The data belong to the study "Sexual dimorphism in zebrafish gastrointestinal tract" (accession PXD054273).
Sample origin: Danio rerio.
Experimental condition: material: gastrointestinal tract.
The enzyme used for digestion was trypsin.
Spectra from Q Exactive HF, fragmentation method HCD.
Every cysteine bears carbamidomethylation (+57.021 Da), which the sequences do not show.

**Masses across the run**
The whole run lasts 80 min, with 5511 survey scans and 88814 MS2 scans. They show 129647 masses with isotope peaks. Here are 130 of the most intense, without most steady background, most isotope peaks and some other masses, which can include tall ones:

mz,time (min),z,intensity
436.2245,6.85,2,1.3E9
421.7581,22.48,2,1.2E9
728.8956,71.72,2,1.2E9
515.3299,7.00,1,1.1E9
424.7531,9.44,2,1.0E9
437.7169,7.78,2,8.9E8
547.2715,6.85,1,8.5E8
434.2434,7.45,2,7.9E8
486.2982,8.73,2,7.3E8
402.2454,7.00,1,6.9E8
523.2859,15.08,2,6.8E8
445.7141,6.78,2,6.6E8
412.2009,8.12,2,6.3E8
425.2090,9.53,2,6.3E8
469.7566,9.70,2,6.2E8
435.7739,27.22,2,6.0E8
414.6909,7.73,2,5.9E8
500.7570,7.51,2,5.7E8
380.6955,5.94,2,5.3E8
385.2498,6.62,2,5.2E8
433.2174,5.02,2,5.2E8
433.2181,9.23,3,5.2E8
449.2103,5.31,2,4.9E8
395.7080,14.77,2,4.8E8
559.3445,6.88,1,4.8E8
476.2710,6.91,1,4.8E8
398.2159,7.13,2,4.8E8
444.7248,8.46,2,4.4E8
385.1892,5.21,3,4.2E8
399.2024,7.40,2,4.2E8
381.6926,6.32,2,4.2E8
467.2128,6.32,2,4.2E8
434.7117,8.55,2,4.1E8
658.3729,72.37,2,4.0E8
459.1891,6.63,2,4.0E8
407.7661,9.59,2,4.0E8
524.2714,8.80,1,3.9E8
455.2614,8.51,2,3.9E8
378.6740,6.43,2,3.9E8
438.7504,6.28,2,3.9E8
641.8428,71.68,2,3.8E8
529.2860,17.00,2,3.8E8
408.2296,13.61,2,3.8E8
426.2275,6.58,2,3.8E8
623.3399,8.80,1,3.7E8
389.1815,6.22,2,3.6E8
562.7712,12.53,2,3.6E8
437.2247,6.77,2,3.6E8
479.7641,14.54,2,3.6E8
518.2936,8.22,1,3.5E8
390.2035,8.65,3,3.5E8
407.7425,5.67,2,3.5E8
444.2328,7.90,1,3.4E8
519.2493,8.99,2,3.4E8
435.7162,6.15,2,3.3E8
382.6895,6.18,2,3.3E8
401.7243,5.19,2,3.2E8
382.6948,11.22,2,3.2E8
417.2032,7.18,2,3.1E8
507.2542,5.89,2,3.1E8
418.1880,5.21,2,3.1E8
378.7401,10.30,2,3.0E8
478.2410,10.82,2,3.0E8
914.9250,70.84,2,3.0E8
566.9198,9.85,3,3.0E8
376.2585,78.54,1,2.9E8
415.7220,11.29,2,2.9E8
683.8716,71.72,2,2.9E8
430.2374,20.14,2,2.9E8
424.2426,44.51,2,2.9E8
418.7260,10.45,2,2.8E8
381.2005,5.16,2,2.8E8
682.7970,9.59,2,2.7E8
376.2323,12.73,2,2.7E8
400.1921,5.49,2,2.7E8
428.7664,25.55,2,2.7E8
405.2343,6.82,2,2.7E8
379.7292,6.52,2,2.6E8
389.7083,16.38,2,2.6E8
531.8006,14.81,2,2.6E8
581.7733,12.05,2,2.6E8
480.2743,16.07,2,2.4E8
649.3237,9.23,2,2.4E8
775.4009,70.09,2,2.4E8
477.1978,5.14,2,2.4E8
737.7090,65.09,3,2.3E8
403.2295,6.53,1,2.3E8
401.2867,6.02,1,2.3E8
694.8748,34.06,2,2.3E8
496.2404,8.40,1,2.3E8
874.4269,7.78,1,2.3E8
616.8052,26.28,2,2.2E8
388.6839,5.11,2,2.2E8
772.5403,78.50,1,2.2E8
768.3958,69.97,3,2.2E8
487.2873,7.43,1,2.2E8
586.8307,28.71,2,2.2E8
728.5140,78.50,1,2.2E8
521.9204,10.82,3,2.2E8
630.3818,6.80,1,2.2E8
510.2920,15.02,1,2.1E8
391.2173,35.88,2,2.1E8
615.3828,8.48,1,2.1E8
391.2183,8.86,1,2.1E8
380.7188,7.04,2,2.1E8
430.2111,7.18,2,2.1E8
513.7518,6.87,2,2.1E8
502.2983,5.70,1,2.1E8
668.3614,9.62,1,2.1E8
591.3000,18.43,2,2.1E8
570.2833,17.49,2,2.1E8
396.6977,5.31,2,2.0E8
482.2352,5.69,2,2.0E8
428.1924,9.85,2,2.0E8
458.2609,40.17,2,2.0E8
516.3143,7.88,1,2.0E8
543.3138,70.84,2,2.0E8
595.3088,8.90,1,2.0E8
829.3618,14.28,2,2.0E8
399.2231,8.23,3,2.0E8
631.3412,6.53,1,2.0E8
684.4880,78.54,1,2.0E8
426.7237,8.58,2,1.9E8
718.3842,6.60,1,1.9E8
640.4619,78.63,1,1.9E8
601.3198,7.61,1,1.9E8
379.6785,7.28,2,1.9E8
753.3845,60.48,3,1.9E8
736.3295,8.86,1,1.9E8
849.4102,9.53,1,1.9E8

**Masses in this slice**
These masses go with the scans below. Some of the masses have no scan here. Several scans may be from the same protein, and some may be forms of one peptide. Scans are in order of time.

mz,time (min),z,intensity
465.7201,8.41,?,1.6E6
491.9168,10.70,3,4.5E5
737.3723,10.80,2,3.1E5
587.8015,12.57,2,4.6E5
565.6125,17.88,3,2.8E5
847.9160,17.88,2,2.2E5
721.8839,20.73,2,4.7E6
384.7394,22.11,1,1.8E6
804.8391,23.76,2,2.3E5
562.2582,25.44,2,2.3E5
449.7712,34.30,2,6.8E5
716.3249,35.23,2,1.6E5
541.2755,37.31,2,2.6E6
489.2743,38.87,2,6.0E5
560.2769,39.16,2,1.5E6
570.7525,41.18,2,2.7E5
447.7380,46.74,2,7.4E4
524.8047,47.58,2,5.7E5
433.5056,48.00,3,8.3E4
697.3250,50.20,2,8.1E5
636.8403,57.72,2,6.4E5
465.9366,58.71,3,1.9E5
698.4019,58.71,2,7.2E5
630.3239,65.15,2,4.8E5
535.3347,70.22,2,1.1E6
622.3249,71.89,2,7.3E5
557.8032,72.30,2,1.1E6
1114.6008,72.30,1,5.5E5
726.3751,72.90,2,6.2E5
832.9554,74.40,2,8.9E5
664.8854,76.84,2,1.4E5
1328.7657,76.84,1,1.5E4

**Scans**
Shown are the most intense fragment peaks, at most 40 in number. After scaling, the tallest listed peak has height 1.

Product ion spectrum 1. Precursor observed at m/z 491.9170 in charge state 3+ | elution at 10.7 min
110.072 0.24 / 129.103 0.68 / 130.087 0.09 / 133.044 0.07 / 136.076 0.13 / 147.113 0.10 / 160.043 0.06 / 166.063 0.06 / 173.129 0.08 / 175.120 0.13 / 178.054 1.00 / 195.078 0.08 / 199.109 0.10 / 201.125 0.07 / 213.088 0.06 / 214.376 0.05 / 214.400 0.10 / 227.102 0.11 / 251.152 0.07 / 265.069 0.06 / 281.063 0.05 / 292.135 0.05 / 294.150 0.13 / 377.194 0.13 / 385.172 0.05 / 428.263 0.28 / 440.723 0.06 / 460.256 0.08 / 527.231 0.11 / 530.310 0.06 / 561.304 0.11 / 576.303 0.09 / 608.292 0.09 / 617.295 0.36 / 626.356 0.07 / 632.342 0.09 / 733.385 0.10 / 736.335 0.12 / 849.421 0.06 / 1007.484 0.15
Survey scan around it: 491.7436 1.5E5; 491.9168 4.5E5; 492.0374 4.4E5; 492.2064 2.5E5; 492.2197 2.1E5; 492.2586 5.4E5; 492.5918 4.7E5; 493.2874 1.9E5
Assigned peaks: 147.11 [y1] | 460.26 [y4] | 561.30 [y5] | 632.34 [y6] | 733.39 [y7] | 251.15 [b2] | 527.23 [b4] | 129.10 [y1-18] | 130.09 [y1-17] | 110.07 [imm(H)]
Likeliest peptide: IHEM(ox)ITTATAQNK (99%)

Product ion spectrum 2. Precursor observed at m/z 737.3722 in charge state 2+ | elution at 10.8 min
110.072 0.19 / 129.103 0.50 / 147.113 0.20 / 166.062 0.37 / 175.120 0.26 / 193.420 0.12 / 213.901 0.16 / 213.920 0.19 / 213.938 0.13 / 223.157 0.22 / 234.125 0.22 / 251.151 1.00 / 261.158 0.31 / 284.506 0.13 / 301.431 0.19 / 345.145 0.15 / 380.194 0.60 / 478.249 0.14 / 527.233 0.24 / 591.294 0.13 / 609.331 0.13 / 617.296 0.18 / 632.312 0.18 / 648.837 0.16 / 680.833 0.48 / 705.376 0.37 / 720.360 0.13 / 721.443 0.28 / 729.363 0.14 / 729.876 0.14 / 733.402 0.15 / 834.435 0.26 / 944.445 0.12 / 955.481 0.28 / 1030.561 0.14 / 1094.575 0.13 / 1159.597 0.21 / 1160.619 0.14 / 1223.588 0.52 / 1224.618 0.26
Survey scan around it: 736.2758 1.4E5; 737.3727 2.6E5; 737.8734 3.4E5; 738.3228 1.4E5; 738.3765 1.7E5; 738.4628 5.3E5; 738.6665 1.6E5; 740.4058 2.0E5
The same neutral mass as scan 1, at another charge and at about the same time. The peaks in common include that scan's b2, b4 and y1.
Assigned peaks: 147.11 [y1] | 261.16 [y2] | 834.44 [y8] | 1223.59 [y11] | 680.83 [y12^2+] | 251.15 [b2] | 380.19 [b3] | 527.23 [b4] | 129.10 [y1-18] | 1030.56 [y10-64] | 1159.60 [y11-64] | 648.84 [y12-64^2+] | 223.16 [a2] | 705.38 [prec-64^2+] | 110.07 [imm(H)]
Likeliest peptide: IHEM(ox)ITTATAQNK (99%)

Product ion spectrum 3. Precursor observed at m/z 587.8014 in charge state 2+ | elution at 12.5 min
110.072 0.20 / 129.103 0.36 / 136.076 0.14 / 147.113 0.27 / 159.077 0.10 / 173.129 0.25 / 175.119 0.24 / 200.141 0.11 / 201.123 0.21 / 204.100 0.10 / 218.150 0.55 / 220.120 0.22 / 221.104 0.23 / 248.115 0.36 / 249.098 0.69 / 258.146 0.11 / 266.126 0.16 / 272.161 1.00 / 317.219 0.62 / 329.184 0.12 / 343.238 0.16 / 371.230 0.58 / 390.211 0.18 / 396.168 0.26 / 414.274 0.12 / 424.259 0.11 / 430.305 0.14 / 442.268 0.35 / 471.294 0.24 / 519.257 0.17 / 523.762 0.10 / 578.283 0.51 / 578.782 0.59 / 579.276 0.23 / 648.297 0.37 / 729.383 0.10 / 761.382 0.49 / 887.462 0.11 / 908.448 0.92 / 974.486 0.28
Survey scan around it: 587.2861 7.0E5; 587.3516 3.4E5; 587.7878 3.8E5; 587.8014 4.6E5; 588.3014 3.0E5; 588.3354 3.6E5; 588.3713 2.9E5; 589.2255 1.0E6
Assigned peaks: 147.11 [y1] | 471.29 [y4] | 729.38 [y6] | 887.46 [y8] | 974.49 [y9] | 201.12 [b2] | 129.10 [y1-18] | 173.13 [a2]
Likeliest peptide: VTSSAEEPNLK (90%)

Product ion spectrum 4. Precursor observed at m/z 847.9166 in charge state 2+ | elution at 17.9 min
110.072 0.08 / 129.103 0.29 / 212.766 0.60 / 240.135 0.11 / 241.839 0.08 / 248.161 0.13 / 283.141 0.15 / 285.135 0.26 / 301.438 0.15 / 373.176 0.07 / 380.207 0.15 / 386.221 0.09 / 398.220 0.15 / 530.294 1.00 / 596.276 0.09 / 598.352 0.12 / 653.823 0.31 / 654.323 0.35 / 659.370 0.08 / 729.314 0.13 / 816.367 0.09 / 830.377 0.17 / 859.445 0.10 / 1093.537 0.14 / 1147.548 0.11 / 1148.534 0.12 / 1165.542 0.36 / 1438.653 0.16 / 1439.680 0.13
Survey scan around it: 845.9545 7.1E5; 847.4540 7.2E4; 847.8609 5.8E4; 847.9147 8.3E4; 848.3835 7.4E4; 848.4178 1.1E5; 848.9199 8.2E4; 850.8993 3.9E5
Assigned peaks: 248.16 [y2] | 530.29 [y5] | 859.45 [y8] | 1093.54 [y10] | 1438.65 [y13] | 1165.54 [b10] | 129.10 [y1-18] | 240.14 [b2-17] | 1147.55 [b10-18] | 1148.53 [b10-17] | 283.14 [int PGQ]
Likeliest peptide: KQSEEAYDTIPGQTK (90%)

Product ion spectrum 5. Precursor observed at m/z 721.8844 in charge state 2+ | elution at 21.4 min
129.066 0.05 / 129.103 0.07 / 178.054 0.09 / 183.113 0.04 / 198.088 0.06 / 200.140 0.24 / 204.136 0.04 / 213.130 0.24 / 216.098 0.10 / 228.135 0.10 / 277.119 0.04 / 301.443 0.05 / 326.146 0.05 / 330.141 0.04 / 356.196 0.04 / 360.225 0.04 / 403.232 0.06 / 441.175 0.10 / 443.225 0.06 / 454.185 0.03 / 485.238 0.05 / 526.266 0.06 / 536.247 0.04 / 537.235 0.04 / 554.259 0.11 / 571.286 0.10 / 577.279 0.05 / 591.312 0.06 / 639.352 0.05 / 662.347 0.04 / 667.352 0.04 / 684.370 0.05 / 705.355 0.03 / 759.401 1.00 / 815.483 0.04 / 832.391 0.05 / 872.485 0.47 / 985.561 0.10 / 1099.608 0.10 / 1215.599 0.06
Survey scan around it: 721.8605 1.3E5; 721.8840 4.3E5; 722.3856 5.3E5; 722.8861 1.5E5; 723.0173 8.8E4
Assigned peaks: no assignments
Likeliest peptide: no peptide assigned

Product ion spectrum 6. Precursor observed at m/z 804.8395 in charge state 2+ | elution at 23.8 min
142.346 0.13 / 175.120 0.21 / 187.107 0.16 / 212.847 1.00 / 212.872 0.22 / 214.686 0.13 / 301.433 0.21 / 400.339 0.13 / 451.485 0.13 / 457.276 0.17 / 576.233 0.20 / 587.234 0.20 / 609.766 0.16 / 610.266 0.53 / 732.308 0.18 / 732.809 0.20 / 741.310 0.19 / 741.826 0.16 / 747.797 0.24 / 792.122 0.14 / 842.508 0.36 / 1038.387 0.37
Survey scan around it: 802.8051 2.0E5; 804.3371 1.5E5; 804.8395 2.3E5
Assigned peaks: no assignments
Likeliest peptide: no peptide assigned

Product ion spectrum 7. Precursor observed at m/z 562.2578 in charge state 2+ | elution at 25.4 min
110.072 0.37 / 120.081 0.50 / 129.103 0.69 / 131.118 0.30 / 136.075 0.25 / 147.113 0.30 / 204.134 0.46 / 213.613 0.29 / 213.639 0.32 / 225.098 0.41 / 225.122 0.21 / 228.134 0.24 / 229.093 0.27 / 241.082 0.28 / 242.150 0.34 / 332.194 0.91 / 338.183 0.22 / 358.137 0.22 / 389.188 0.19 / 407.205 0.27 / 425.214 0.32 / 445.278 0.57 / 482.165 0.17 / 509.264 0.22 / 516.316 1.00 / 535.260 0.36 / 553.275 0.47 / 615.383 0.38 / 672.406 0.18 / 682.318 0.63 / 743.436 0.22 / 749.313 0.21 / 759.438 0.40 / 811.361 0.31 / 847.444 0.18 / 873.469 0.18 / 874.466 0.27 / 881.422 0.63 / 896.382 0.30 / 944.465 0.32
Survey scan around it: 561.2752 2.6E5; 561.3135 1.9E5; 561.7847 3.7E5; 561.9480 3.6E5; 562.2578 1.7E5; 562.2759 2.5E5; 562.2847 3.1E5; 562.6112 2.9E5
Assigned peaks: 147.11 [y1] | 749.31 [y6] | 896.38 [y7] | 228.13 [b2] | 129.10 [y1-18] | 120.08 [imm(F)]
Likeliest peptide: INFTEDCPK (60%) / none of these (40%)

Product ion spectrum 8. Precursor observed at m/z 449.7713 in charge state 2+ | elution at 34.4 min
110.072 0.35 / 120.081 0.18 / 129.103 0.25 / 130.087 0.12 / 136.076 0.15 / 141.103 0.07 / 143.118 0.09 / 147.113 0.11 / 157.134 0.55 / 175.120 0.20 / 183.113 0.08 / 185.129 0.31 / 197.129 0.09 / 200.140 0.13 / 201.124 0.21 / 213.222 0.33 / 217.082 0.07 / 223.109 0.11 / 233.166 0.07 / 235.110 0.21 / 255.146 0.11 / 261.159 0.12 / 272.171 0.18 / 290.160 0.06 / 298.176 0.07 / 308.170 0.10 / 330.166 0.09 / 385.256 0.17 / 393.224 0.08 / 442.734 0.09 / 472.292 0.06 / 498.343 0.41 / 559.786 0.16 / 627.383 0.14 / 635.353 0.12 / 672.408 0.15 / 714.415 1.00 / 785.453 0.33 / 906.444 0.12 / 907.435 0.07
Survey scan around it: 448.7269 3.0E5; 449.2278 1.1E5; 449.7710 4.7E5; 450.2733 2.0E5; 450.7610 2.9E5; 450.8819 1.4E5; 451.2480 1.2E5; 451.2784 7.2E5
Assigned peaks: 175.12 [y1] | 272.17 [y2] | 385.26 [y3] | 498.34 [y4] | 714.42 [y6] | 785.45 [y7] | 185.13 [b2] | 255.15 [y2-17] | 157.13 [a2] | 217.08 [int SE] | 330.17 [int SEL]
Likeliest peptide: LASELLPR (99%)

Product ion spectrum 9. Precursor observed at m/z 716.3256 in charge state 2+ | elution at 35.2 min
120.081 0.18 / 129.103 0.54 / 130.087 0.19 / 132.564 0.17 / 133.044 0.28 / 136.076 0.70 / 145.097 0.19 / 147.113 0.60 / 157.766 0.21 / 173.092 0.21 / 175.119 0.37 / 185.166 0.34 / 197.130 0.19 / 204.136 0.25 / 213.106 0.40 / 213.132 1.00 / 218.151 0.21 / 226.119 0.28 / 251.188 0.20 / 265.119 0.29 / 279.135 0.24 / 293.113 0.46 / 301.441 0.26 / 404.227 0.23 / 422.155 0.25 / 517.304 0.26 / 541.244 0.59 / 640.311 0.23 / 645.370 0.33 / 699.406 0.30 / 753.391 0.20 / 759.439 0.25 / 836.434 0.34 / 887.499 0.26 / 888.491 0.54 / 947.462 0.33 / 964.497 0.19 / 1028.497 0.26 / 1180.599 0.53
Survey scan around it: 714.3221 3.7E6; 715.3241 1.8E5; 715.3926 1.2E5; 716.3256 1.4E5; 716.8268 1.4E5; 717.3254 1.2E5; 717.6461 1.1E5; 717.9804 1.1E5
Assigned peaks: 147.11 [y1] | 218.15 [y2] | 541.24 [y4] | 640.31 [y5] | 753.39 [y6] | 1028.50 [y8] | 173.09 [b2] | 129.10 [y1-18] | 130.09 [y1-17] | 836.43 [y7-64] | 964.50 [y8-64] | 226.12 [b3-18] | 145.10 [a2] | 133.04 [imm(C(cam))] | 136.08 [imm(Y)]
Likeliest peptide: ATACQM(ox)LVCYAK (99%)

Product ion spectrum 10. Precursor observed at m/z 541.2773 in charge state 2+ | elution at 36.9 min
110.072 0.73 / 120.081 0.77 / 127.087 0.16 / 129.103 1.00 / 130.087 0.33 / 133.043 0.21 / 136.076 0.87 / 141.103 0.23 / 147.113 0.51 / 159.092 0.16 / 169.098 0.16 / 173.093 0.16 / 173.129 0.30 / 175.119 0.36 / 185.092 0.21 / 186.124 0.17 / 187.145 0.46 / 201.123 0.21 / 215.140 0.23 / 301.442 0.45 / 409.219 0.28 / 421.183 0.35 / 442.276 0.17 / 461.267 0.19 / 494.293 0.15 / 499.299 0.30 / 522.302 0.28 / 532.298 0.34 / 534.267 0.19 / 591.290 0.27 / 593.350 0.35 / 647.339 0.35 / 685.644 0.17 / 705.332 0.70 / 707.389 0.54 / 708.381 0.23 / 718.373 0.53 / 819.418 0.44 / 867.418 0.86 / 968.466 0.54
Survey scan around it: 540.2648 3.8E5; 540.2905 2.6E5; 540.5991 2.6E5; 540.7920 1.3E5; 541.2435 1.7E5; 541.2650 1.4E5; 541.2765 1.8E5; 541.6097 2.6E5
Assigned peaks: 175.12 [y1] | 409.22 [y3] | 522.30 [y4] | 593.35 [y5] | 707.39 [y6] | 867.42 [y7] | 968.47 [y8] | 215.14 [b2] | 187.15 [a2] | 120.08 [imm(F)] | 133.04 [imm(C(cam))]
Likeliest peptide: ITCNALFSR (99%)

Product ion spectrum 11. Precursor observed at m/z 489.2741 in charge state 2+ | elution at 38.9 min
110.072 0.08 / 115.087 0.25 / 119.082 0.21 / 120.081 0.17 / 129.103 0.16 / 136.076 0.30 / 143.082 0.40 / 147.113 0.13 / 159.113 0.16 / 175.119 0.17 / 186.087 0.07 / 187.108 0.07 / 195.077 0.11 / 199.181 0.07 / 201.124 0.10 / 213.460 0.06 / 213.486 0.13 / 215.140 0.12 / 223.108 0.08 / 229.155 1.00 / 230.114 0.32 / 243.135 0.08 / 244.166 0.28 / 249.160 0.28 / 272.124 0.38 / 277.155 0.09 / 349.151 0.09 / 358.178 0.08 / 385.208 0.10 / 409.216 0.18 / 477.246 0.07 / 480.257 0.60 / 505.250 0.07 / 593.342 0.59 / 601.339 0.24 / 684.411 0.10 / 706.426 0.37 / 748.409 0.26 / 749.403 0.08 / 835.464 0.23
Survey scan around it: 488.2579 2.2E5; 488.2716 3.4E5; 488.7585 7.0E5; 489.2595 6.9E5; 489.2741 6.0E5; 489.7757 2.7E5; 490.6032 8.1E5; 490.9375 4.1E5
Assigned peaks: 175.12 [y1] | 409.22 [y3] | 480.26 [y4] | 593.34 [y5] | 706.43 [y6] | 835.46 [y7] | 143.08 [b2] | 272.12 [b3] | 385.21 [b4] | 115.09 [a2] | 215.14 [int EL-28] | 243.14 [int EL] | 136.08 [imm(Y)]
Likeliest peptide: AAELLAAYR (99%)

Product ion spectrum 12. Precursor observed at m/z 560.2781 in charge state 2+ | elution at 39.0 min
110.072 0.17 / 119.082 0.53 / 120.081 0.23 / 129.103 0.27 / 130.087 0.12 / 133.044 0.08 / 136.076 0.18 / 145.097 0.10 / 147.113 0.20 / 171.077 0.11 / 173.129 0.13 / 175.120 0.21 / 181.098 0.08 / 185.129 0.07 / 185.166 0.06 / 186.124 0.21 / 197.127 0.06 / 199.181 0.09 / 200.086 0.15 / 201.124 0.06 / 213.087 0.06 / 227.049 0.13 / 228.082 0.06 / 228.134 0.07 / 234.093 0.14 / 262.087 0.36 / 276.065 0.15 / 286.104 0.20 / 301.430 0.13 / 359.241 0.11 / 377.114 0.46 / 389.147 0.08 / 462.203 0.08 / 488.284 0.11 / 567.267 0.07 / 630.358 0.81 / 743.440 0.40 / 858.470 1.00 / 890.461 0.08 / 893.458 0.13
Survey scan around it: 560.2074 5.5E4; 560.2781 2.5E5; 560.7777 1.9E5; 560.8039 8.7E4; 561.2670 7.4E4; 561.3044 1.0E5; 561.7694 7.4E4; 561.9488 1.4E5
Assigned peaks: 175.12 [y1] | 359.24 [y3] | 488.28 [y4] | 630.36 [y6] | 743.44 [y7] | 858.47 [y8] | 262.09 [b2] | 377.11 [b3] | 234.09 [a2] | 185.13 [int IA] | 276.07 [int CD] | 389.15 [int CDI] | 133.04 [imm(C(cam))]
Likeliest peptide: TCDIAAELAR (99%)

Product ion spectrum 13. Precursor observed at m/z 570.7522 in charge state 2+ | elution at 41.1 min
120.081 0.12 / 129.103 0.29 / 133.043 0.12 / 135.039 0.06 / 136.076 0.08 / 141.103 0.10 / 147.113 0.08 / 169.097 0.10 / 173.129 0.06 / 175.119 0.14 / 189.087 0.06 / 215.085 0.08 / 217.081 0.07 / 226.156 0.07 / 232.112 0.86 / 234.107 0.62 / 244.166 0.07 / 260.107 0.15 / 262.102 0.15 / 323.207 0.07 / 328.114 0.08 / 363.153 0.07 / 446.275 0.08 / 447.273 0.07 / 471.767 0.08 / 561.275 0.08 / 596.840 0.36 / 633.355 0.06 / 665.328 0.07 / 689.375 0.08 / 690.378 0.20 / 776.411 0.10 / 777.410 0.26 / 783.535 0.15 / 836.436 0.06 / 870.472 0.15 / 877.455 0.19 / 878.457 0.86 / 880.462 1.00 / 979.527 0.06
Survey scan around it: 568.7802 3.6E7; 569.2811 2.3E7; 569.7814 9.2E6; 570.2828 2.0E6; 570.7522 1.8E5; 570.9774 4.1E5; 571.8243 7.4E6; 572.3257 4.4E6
Assigned peaks: 175.12 [y1] | 665.33 [y5] | 217.08 [b2] | 328.11 [b3-17] | 189.09 [a2] | 120.08 [imm(F)]
Likeliest peptide: TDQMDFIDR (90%)

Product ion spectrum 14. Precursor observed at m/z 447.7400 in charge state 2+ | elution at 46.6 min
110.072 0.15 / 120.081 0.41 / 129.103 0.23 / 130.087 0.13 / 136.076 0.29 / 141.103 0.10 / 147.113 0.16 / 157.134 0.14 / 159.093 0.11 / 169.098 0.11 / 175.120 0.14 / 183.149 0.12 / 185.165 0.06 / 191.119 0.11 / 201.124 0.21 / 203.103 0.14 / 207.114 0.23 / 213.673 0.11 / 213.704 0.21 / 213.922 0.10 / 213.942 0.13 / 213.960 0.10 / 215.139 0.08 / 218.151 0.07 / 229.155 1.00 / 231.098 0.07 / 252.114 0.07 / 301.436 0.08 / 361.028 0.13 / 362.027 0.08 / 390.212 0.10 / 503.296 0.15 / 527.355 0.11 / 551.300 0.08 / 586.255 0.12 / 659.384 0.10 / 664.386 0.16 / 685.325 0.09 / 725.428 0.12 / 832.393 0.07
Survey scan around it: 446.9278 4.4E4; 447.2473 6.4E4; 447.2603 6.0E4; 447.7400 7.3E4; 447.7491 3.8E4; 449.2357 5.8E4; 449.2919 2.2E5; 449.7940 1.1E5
Assigned peaks: 147.11 [y1] | 218.15 [y2] | 551.30 [y4] | 664.39 [y5] | 231.10 [b2] | 129.10 [y1-18] | 130.09 [y1-17] | 201.12 [y2-17] | 203.10 [a2] | 120.08 [imm(F)] | 159.09 [imm(W)]
Likeliest peptide: TEIFWAK (90%)

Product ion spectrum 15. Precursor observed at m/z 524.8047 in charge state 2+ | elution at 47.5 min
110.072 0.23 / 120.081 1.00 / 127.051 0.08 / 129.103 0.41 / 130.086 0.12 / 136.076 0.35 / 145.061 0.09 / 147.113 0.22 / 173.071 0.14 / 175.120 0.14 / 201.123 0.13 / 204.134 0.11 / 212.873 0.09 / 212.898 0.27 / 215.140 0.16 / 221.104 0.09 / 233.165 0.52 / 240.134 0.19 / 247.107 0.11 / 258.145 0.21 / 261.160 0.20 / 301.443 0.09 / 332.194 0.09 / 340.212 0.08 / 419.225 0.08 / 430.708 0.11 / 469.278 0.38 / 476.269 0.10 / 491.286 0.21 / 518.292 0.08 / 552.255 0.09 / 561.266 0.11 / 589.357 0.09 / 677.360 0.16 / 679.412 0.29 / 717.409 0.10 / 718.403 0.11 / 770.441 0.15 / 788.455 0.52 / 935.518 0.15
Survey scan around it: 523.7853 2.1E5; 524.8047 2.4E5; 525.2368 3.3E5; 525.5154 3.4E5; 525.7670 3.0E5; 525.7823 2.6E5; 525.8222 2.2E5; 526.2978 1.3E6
Assigned peaks: 147.11 [y1] | 476.27 [y4] | 589.36 [y5] | 717.41 [y6] | 788.46 [y7] | 935.52 [y8] | 261.16 [b2] | 332.19 [b3] | 129.10 [y1-18] | 130.09 [y1-17] | 770.44 [y7-18] | 233.17 [a2] | 201.12 [int TV] | 120.08 [imm(F)]
Likeliest peptide: LFAQLETVK (99%)

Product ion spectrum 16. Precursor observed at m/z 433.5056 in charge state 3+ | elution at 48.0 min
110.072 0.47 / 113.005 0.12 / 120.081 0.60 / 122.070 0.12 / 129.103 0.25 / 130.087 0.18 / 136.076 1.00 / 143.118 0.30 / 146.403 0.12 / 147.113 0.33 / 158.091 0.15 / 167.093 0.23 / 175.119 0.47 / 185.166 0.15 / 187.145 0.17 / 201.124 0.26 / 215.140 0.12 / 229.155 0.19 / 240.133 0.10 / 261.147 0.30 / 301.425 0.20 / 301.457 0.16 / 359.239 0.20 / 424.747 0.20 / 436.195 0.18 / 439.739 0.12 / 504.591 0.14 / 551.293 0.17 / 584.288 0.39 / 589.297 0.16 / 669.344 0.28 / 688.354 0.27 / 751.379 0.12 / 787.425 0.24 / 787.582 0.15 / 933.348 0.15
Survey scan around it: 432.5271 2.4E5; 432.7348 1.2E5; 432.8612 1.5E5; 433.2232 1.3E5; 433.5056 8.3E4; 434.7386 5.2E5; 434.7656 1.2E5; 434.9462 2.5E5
Assigned peaks: no assignments
Likeliest peptide: unassigned

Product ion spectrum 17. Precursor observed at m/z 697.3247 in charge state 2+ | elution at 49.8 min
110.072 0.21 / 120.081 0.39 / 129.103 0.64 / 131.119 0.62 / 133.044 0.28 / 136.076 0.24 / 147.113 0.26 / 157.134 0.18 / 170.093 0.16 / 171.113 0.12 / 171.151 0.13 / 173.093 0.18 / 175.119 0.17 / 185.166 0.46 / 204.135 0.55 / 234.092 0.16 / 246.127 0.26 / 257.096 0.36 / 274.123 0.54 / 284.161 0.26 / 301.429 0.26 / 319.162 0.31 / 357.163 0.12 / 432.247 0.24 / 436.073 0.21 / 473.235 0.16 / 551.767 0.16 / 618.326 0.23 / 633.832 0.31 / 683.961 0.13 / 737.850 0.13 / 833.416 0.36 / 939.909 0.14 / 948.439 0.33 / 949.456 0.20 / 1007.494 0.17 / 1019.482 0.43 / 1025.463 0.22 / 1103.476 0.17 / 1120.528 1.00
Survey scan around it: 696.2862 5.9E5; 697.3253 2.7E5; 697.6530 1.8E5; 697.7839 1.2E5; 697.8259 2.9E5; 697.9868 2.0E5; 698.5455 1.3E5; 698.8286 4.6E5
Assigned peaks: 147.11 [y1] | 204.14 [y2] | 319.16 [y3] | 432.25 [y4] | 618.33 [y5] | 833.42 [y7] | 948.44 [y8] | 1019.48 [y9] | 1120.53 [y10] | 274.12 [b2] | 129.10 [y1-18] | 551.77 [y10-18^2+] | 357.16 [b3-18] | 246.13 [a2] | 173.09 [int TA] | 133.04 [imm(C(cam))]
Likeliest peptide: ICTADTNWLDGK (99%)

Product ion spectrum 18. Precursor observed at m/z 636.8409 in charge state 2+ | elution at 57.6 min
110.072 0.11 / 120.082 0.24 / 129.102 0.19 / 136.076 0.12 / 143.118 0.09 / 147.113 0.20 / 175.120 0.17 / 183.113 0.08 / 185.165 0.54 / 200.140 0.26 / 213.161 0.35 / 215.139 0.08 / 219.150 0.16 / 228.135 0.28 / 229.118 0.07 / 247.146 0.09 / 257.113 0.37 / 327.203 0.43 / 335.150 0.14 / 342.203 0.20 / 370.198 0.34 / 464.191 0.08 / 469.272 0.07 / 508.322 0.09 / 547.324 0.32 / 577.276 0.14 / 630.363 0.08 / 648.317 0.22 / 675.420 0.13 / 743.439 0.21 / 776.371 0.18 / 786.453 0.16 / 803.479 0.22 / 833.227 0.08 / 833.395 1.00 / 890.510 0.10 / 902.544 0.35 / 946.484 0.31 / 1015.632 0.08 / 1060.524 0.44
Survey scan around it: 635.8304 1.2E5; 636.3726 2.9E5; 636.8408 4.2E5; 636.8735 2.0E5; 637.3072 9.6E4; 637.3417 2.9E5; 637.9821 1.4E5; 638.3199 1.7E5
Assigned peaks: 175.12 [y1] | 335.15 [y2] | 464.19 [y3] | 577.28 [y4] | 648.32 [y5] | 776.37 [y6] | 833.40 [y7] | 946.48 [y8] | 1060.52 [y9] | 213.16 [b2] | 327.20 [b3] | 185.17 [a2] | 200.14 [int LN-28] | 228.14 [int LN]
Likeliest peptide: VLNLGQALECR (99%)

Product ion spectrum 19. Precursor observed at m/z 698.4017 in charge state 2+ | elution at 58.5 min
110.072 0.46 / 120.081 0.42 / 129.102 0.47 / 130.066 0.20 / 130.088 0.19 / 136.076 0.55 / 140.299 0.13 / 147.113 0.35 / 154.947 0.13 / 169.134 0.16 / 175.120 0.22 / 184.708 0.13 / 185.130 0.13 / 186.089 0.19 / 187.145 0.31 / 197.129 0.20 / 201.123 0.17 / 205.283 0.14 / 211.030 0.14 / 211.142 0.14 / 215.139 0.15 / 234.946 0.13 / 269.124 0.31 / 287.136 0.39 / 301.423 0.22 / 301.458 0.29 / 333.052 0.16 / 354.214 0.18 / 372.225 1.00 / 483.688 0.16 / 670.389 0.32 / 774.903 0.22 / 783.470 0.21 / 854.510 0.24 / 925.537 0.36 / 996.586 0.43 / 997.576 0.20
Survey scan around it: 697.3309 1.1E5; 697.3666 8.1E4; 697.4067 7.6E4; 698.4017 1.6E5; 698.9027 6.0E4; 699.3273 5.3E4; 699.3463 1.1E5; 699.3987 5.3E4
Assigned peaks: 147.11 [y1] | 372.23 [y3] | 670.39 [y6] | 783.47 [y7] | 854.51 [y8] | 996.59 [y10] | 186.09 [b2] | 287.14 [b3] | 129.10 [y1-18] | 130.09 [y1-17] | 354.21 [y3-18] | 269.12 [b3-18] | 185.13 [int IA] | 187.15 [int TI-28] | 197.13 [int TI-18] | 215.14 [int TI]
Likeliest peptide: ANTIAAALGQIPQK (99%)

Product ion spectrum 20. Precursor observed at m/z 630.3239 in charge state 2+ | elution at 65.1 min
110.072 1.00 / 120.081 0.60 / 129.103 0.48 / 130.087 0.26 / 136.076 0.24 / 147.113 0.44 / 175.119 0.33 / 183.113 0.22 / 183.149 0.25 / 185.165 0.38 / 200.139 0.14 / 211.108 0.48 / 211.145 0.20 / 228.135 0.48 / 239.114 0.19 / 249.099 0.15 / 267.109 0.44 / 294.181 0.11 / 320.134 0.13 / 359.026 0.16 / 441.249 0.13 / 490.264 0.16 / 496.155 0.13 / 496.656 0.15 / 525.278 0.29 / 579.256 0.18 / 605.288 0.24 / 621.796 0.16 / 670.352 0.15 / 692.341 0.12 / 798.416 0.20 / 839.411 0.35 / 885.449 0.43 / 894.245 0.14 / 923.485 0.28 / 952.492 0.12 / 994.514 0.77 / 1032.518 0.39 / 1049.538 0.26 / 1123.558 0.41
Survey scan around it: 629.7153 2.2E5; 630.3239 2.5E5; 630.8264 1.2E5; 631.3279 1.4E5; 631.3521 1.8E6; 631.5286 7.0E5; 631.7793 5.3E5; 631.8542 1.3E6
Assigned peaks: 147.11 [y1] | 294.18 [y2] | 441.25 [y3] | 670.35 [y5] | 798.42 [y6] | 885.45 [y7] | 1032.52 [y8] | 228.14 [b2] | 129.10 [y1-18] | 130.09 [y1-17] | 211.11 [b2-17] | 200.14 [a2] | 120.08 [imm(F)]
Likeliest peptide: LNFSQTQFFK (99%)

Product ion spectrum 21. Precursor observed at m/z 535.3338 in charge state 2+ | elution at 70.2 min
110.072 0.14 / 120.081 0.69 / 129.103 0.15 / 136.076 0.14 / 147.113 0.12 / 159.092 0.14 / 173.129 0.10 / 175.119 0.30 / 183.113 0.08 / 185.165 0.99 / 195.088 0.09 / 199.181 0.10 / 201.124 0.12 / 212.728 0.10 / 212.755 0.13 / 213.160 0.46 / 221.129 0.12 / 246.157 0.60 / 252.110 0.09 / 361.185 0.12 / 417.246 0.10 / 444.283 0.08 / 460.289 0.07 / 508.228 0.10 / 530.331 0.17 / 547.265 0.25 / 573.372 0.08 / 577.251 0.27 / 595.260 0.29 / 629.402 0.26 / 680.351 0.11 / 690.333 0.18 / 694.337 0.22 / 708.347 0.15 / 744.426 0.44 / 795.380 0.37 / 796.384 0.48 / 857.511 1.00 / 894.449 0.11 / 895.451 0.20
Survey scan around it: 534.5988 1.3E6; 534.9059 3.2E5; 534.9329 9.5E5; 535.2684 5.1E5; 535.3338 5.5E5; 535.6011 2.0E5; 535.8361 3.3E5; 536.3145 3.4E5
Assigned peaks: 175.12 [y1] | 417.25 [y3] | 530.33 [y4] | 629.40 [y5] | 744.43 [y6] | 857.51 [y7] | 213.16 [b2] | 185.17 [a2]
Likeliest peptide: VILDVLIER (99%)
Probable second peptide in the scan: GHGAGGASIVTFWDAR (3+), giving 195.09 [b2] | 246.16 [y2] | 252.11 [b3] | 361.19 [y3] | 508.23 [b7] | 547.27 [y4] | 595.26 [b8] | 694.34 [y5] | 708.35 [b9] | 795.38 [y6] | 894.45 [y7]

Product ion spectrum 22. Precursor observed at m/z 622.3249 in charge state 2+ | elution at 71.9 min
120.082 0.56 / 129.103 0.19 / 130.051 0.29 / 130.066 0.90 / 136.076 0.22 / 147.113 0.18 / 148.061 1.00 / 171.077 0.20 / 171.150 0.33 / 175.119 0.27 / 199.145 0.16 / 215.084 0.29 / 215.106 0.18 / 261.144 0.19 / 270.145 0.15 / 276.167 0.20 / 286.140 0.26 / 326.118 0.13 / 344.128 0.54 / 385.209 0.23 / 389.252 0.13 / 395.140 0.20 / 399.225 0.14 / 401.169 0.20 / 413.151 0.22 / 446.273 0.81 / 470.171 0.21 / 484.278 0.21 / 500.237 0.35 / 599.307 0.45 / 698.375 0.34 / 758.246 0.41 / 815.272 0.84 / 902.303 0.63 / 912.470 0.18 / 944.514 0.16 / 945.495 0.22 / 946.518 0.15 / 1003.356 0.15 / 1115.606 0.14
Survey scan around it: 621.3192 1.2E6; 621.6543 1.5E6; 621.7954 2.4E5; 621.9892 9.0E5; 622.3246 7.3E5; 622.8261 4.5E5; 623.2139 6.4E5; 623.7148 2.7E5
Assigned peaks: 148.06 [y1] | 261.14 [y2] | 199.15 [b2] | 484.28 [b5] | 599.31 [b6] | 698.38 [b7] | 912.47 [b9] | 130.05 [y1-18] | 171.15 [a2] | 286.14 [int DGL] | 385.21 [int VDGL] | 399.23 [int VDAI] | 401.17 [int DGLD]
Likeliest peptide: VVDGLDVVDAIE (99%)

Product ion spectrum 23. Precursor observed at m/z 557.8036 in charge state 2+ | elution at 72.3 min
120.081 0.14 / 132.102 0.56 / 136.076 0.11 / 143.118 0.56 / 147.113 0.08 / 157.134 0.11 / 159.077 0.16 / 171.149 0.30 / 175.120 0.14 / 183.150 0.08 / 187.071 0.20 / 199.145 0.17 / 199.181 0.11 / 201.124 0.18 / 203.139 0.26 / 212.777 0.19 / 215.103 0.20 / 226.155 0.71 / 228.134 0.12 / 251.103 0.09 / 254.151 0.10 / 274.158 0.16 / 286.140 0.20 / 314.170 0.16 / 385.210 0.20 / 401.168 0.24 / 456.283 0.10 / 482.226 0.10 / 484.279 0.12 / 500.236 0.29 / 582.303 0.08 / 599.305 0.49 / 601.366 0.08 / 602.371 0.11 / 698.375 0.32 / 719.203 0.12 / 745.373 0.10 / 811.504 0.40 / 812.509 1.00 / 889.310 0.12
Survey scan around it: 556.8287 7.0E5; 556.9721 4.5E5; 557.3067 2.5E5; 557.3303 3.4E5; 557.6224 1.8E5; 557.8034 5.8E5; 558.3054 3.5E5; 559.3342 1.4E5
Relative to scan 22, the neutral mass is about 129.04 Da lighter. The peaks in common include that scan's b2, b5, b6 and b7. Shifted by that mass: scan 22's y2 to 132.10 (y1 here).
Assigned peaks: 132.10 [y1] | 203.14 [y2] | 199.15 [b2] | 314.17 [b3] | 484.28 [b5] | 599.31 [b6] | 698.38 [b7] | 171.15 [a2] | 456.28 [a5] | 286.14 [int DGL] | 385.21 [int VDGL] | 401.17 [int DGLD]
Likeliest peptide: VVDGLDVVDAI (99%)

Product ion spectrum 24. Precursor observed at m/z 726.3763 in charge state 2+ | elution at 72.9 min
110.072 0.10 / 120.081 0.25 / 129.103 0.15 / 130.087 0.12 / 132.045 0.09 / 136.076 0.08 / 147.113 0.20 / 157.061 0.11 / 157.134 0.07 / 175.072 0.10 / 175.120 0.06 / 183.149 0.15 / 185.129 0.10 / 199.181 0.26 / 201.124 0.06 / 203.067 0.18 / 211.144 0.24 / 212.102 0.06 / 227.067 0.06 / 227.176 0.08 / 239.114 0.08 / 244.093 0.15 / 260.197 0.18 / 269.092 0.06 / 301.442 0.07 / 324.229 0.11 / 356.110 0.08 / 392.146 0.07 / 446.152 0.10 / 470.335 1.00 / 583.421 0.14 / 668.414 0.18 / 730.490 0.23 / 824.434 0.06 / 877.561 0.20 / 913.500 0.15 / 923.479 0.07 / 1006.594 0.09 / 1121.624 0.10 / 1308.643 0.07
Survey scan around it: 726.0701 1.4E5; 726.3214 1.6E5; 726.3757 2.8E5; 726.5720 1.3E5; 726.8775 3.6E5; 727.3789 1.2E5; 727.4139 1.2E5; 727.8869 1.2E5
Assigned peaks: 147.11 [y1] | 260.20 [y2] | 470.34 [y4] | 583.42 [y5] | 730.49 [y6] | 877.56 [y7] | 1006.59 [y8] | 1121.62 [y9] | 203.07 [b2] | 446.15 [b4] | 129.10 [y1-18] | 130.09 [y1-17] | 175.07 [a2] | 183.15 [int IP-28] | 199.18 [int LI-28] | 211.14 [int IP] | 227.18 [int LI] | 244.09 [int DQ] | 324.23 [int IPL] | 392.15 [int DEF] | 120.08 [imm(F)]
Likeliest peptide: SDQDEFFIPLIK (99%)

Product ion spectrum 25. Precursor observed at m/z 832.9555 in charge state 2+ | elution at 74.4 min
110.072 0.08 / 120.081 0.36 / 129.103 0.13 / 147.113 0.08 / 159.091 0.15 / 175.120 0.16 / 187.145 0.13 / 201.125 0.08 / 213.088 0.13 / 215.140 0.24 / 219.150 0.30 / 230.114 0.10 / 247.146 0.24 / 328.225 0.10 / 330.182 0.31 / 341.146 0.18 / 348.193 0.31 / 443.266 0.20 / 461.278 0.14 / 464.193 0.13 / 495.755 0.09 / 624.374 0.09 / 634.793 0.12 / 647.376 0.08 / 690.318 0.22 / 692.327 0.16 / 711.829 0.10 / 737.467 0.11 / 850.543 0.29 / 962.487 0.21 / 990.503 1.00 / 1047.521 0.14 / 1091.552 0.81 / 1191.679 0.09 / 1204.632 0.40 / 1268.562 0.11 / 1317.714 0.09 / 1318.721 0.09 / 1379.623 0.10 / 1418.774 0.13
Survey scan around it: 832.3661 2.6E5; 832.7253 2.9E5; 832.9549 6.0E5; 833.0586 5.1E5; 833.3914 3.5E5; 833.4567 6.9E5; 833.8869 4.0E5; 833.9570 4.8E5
Assigned peaks: 175.12 [y1] | 990.50 [y8] | 495.76 [y8^2+] | 1091.55 [y9] | 1204.63 [y10] | 1317.71 [y11] | 1418.77 [y12] | 247.15 [b2] | 348.19 [b3] | 461.28 [b4] | 330.18 [b3-18] | 443.27 [b4-18] | 219.15 [a2] | 187.15 [int TL-28] | 201.13 [int VT] | 215.14 [int TL] | 328.23 [int TLI] | 120.08 [imm(F)] | 1318.72 [y11 M+1]
Likeliest peptide: FVTLITPFLQNTDR (90%)

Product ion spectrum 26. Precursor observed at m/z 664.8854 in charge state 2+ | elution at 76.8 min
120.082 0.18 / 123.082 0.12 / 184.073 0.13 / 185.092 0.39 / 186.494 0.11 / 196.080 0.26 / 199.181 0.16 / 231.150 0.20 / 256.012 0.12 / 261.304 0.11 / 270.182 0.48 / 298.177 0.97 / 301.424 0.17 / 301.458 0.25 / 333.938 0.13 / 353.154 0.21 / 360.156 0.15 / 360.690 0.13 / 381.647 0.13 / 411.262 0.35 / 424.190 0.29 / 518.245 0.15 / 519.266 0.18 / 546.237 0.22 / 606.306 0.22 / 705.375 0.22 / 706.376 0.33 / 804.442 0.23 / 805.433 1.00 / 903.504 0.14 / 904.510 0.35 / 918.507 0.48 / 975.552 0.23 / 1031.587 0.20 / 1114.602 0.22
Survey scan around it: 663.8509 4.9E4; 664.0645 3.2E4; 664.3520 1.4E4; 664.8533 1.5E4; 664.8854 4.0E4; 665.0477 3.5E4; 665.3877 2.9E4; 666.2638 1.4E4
Assigned peaks: 805.43 [y6] | 918.51 [y7] | 1031.59 [y8] | 185.09 [b2] | 298.18 [b3] | 411.26 [b4] | 270.18 [a3] | 360.16 [int PFD] | 546.24 [int PFDW] | 120.08 [imm(F)]
Likeliest peptide: (ac)-AALILPFDWLK (90%)

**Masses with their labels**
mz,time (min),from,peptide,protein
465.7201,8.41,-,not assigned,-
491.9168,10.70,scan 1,IHEM(ox)ITTATAQNK,ugt2a1
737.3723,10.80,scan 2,IHEM(ox)ITTATAQNK,ugt2a1
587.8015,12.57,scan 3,VTSSAEEPNLK,cpsf3l
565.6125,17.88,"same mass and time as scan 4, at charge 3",KQSEEAYDTIPGQTK,kpnb3
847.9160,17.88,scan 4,KQSEEAYDTIPGQTK,kpnb3
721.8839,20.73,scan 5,not assigned,-
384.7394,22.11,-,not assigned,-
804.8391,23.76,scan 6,not assigned,-
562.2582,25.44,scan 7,INFTEDCPK (uncertain),"kpnb3, if the peptide is right"
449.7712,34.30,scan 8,LASELLPR,tbrg4
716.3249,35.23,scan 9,ATACQM(ox)LVCYAK,kpnb3
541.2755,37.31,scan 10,ITCNALFSR,ugt2a1
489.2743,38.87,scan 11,AAELLAAYR,chmp7
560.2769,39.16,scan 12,TCDIAAELAR,kpnb3
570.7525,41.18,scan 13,TDQMDFIDR,ugt2a1
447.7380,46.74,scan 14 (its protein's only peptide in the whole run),TEIFWAK,Prothrombin (E7FAN5) (rests on one peptide)
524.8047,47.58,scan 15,LFAQLETVK,chmp7
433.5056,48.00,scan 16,not assigned,-
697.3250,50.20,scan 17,ICTADTNWLDGK,ppiab
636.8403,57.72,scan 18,VLNLGQALECR,thoc2
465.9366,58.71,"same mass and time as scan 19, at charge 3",ANTIAAALGQIPQK,ugt2a1
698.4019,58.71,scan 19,ANTIAAALGQIPQK,ugt2a1
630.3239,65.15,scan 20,LNFSQTQFFK,tbrg4
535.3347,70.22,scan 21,VILDVLIER,ugt2a1
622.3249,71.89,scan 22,VVDGLDVVDAIE,ppiab
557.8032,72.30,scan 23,VVDGLDVVDAI,ppiab
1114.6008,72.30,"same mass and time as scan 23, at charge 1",VVDGLDVVDAI,ppiab
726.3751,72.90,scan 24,SDQDEFFIPLIK,thoc2
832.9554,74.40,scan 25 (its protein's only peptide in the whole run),FVTLITPFLQNTDR,rtn4ip1 (rests on one peptide)
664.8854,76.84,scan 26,(ac)-AALILPFDWLK,thoc2
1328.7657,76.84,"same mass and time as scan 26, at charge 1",(ac)-AALILPFDWLK,thoc2

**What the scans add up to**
- Scans 1, 2, 10, 13, 19 and 21: 5 peptides of glucuronosyltransferase (ugt2a1, A0A8M1NX95). These scans cover residues 44-52, 116-137, 206-214 and 325-338 of its 539 residues.
- Scans 4, 9 and 12: 3 peptides of Importin-5 (kpnb3, B8JHR9). These scans cover residues 23-37, 105-114 and 675-686 of its 1093 residues. Scan 7 may belong here too.
- Scans 8 and 20: 2 peptides of FAST kinase domain-containing protein 4 (tbrg4, E7F3K7). These scans cover residues 305-314 and 316-323 of its 631 residues.
- Scans 11 and 15: 2 peptides of Charged multivesicular body protein 7 (chmp7, Q6PBQ2). These scans cover residues 151-159 and 289-297 of its 457 residues.
- Scans 17, 22 and 23: 3 peptides of Peptidyl-prolyl cis-trans isomerase (ppiab, Q6PC53). These scans cover residues 114-125 and 132-143 of its 164 residues.
- Scans 18, 24 and 26: 3 peptides of THO complex subunit 2 (thoc2, F1QXF4). These scans cover residues 2-12, 219-230 and 1131-1141 of its 1560 residues.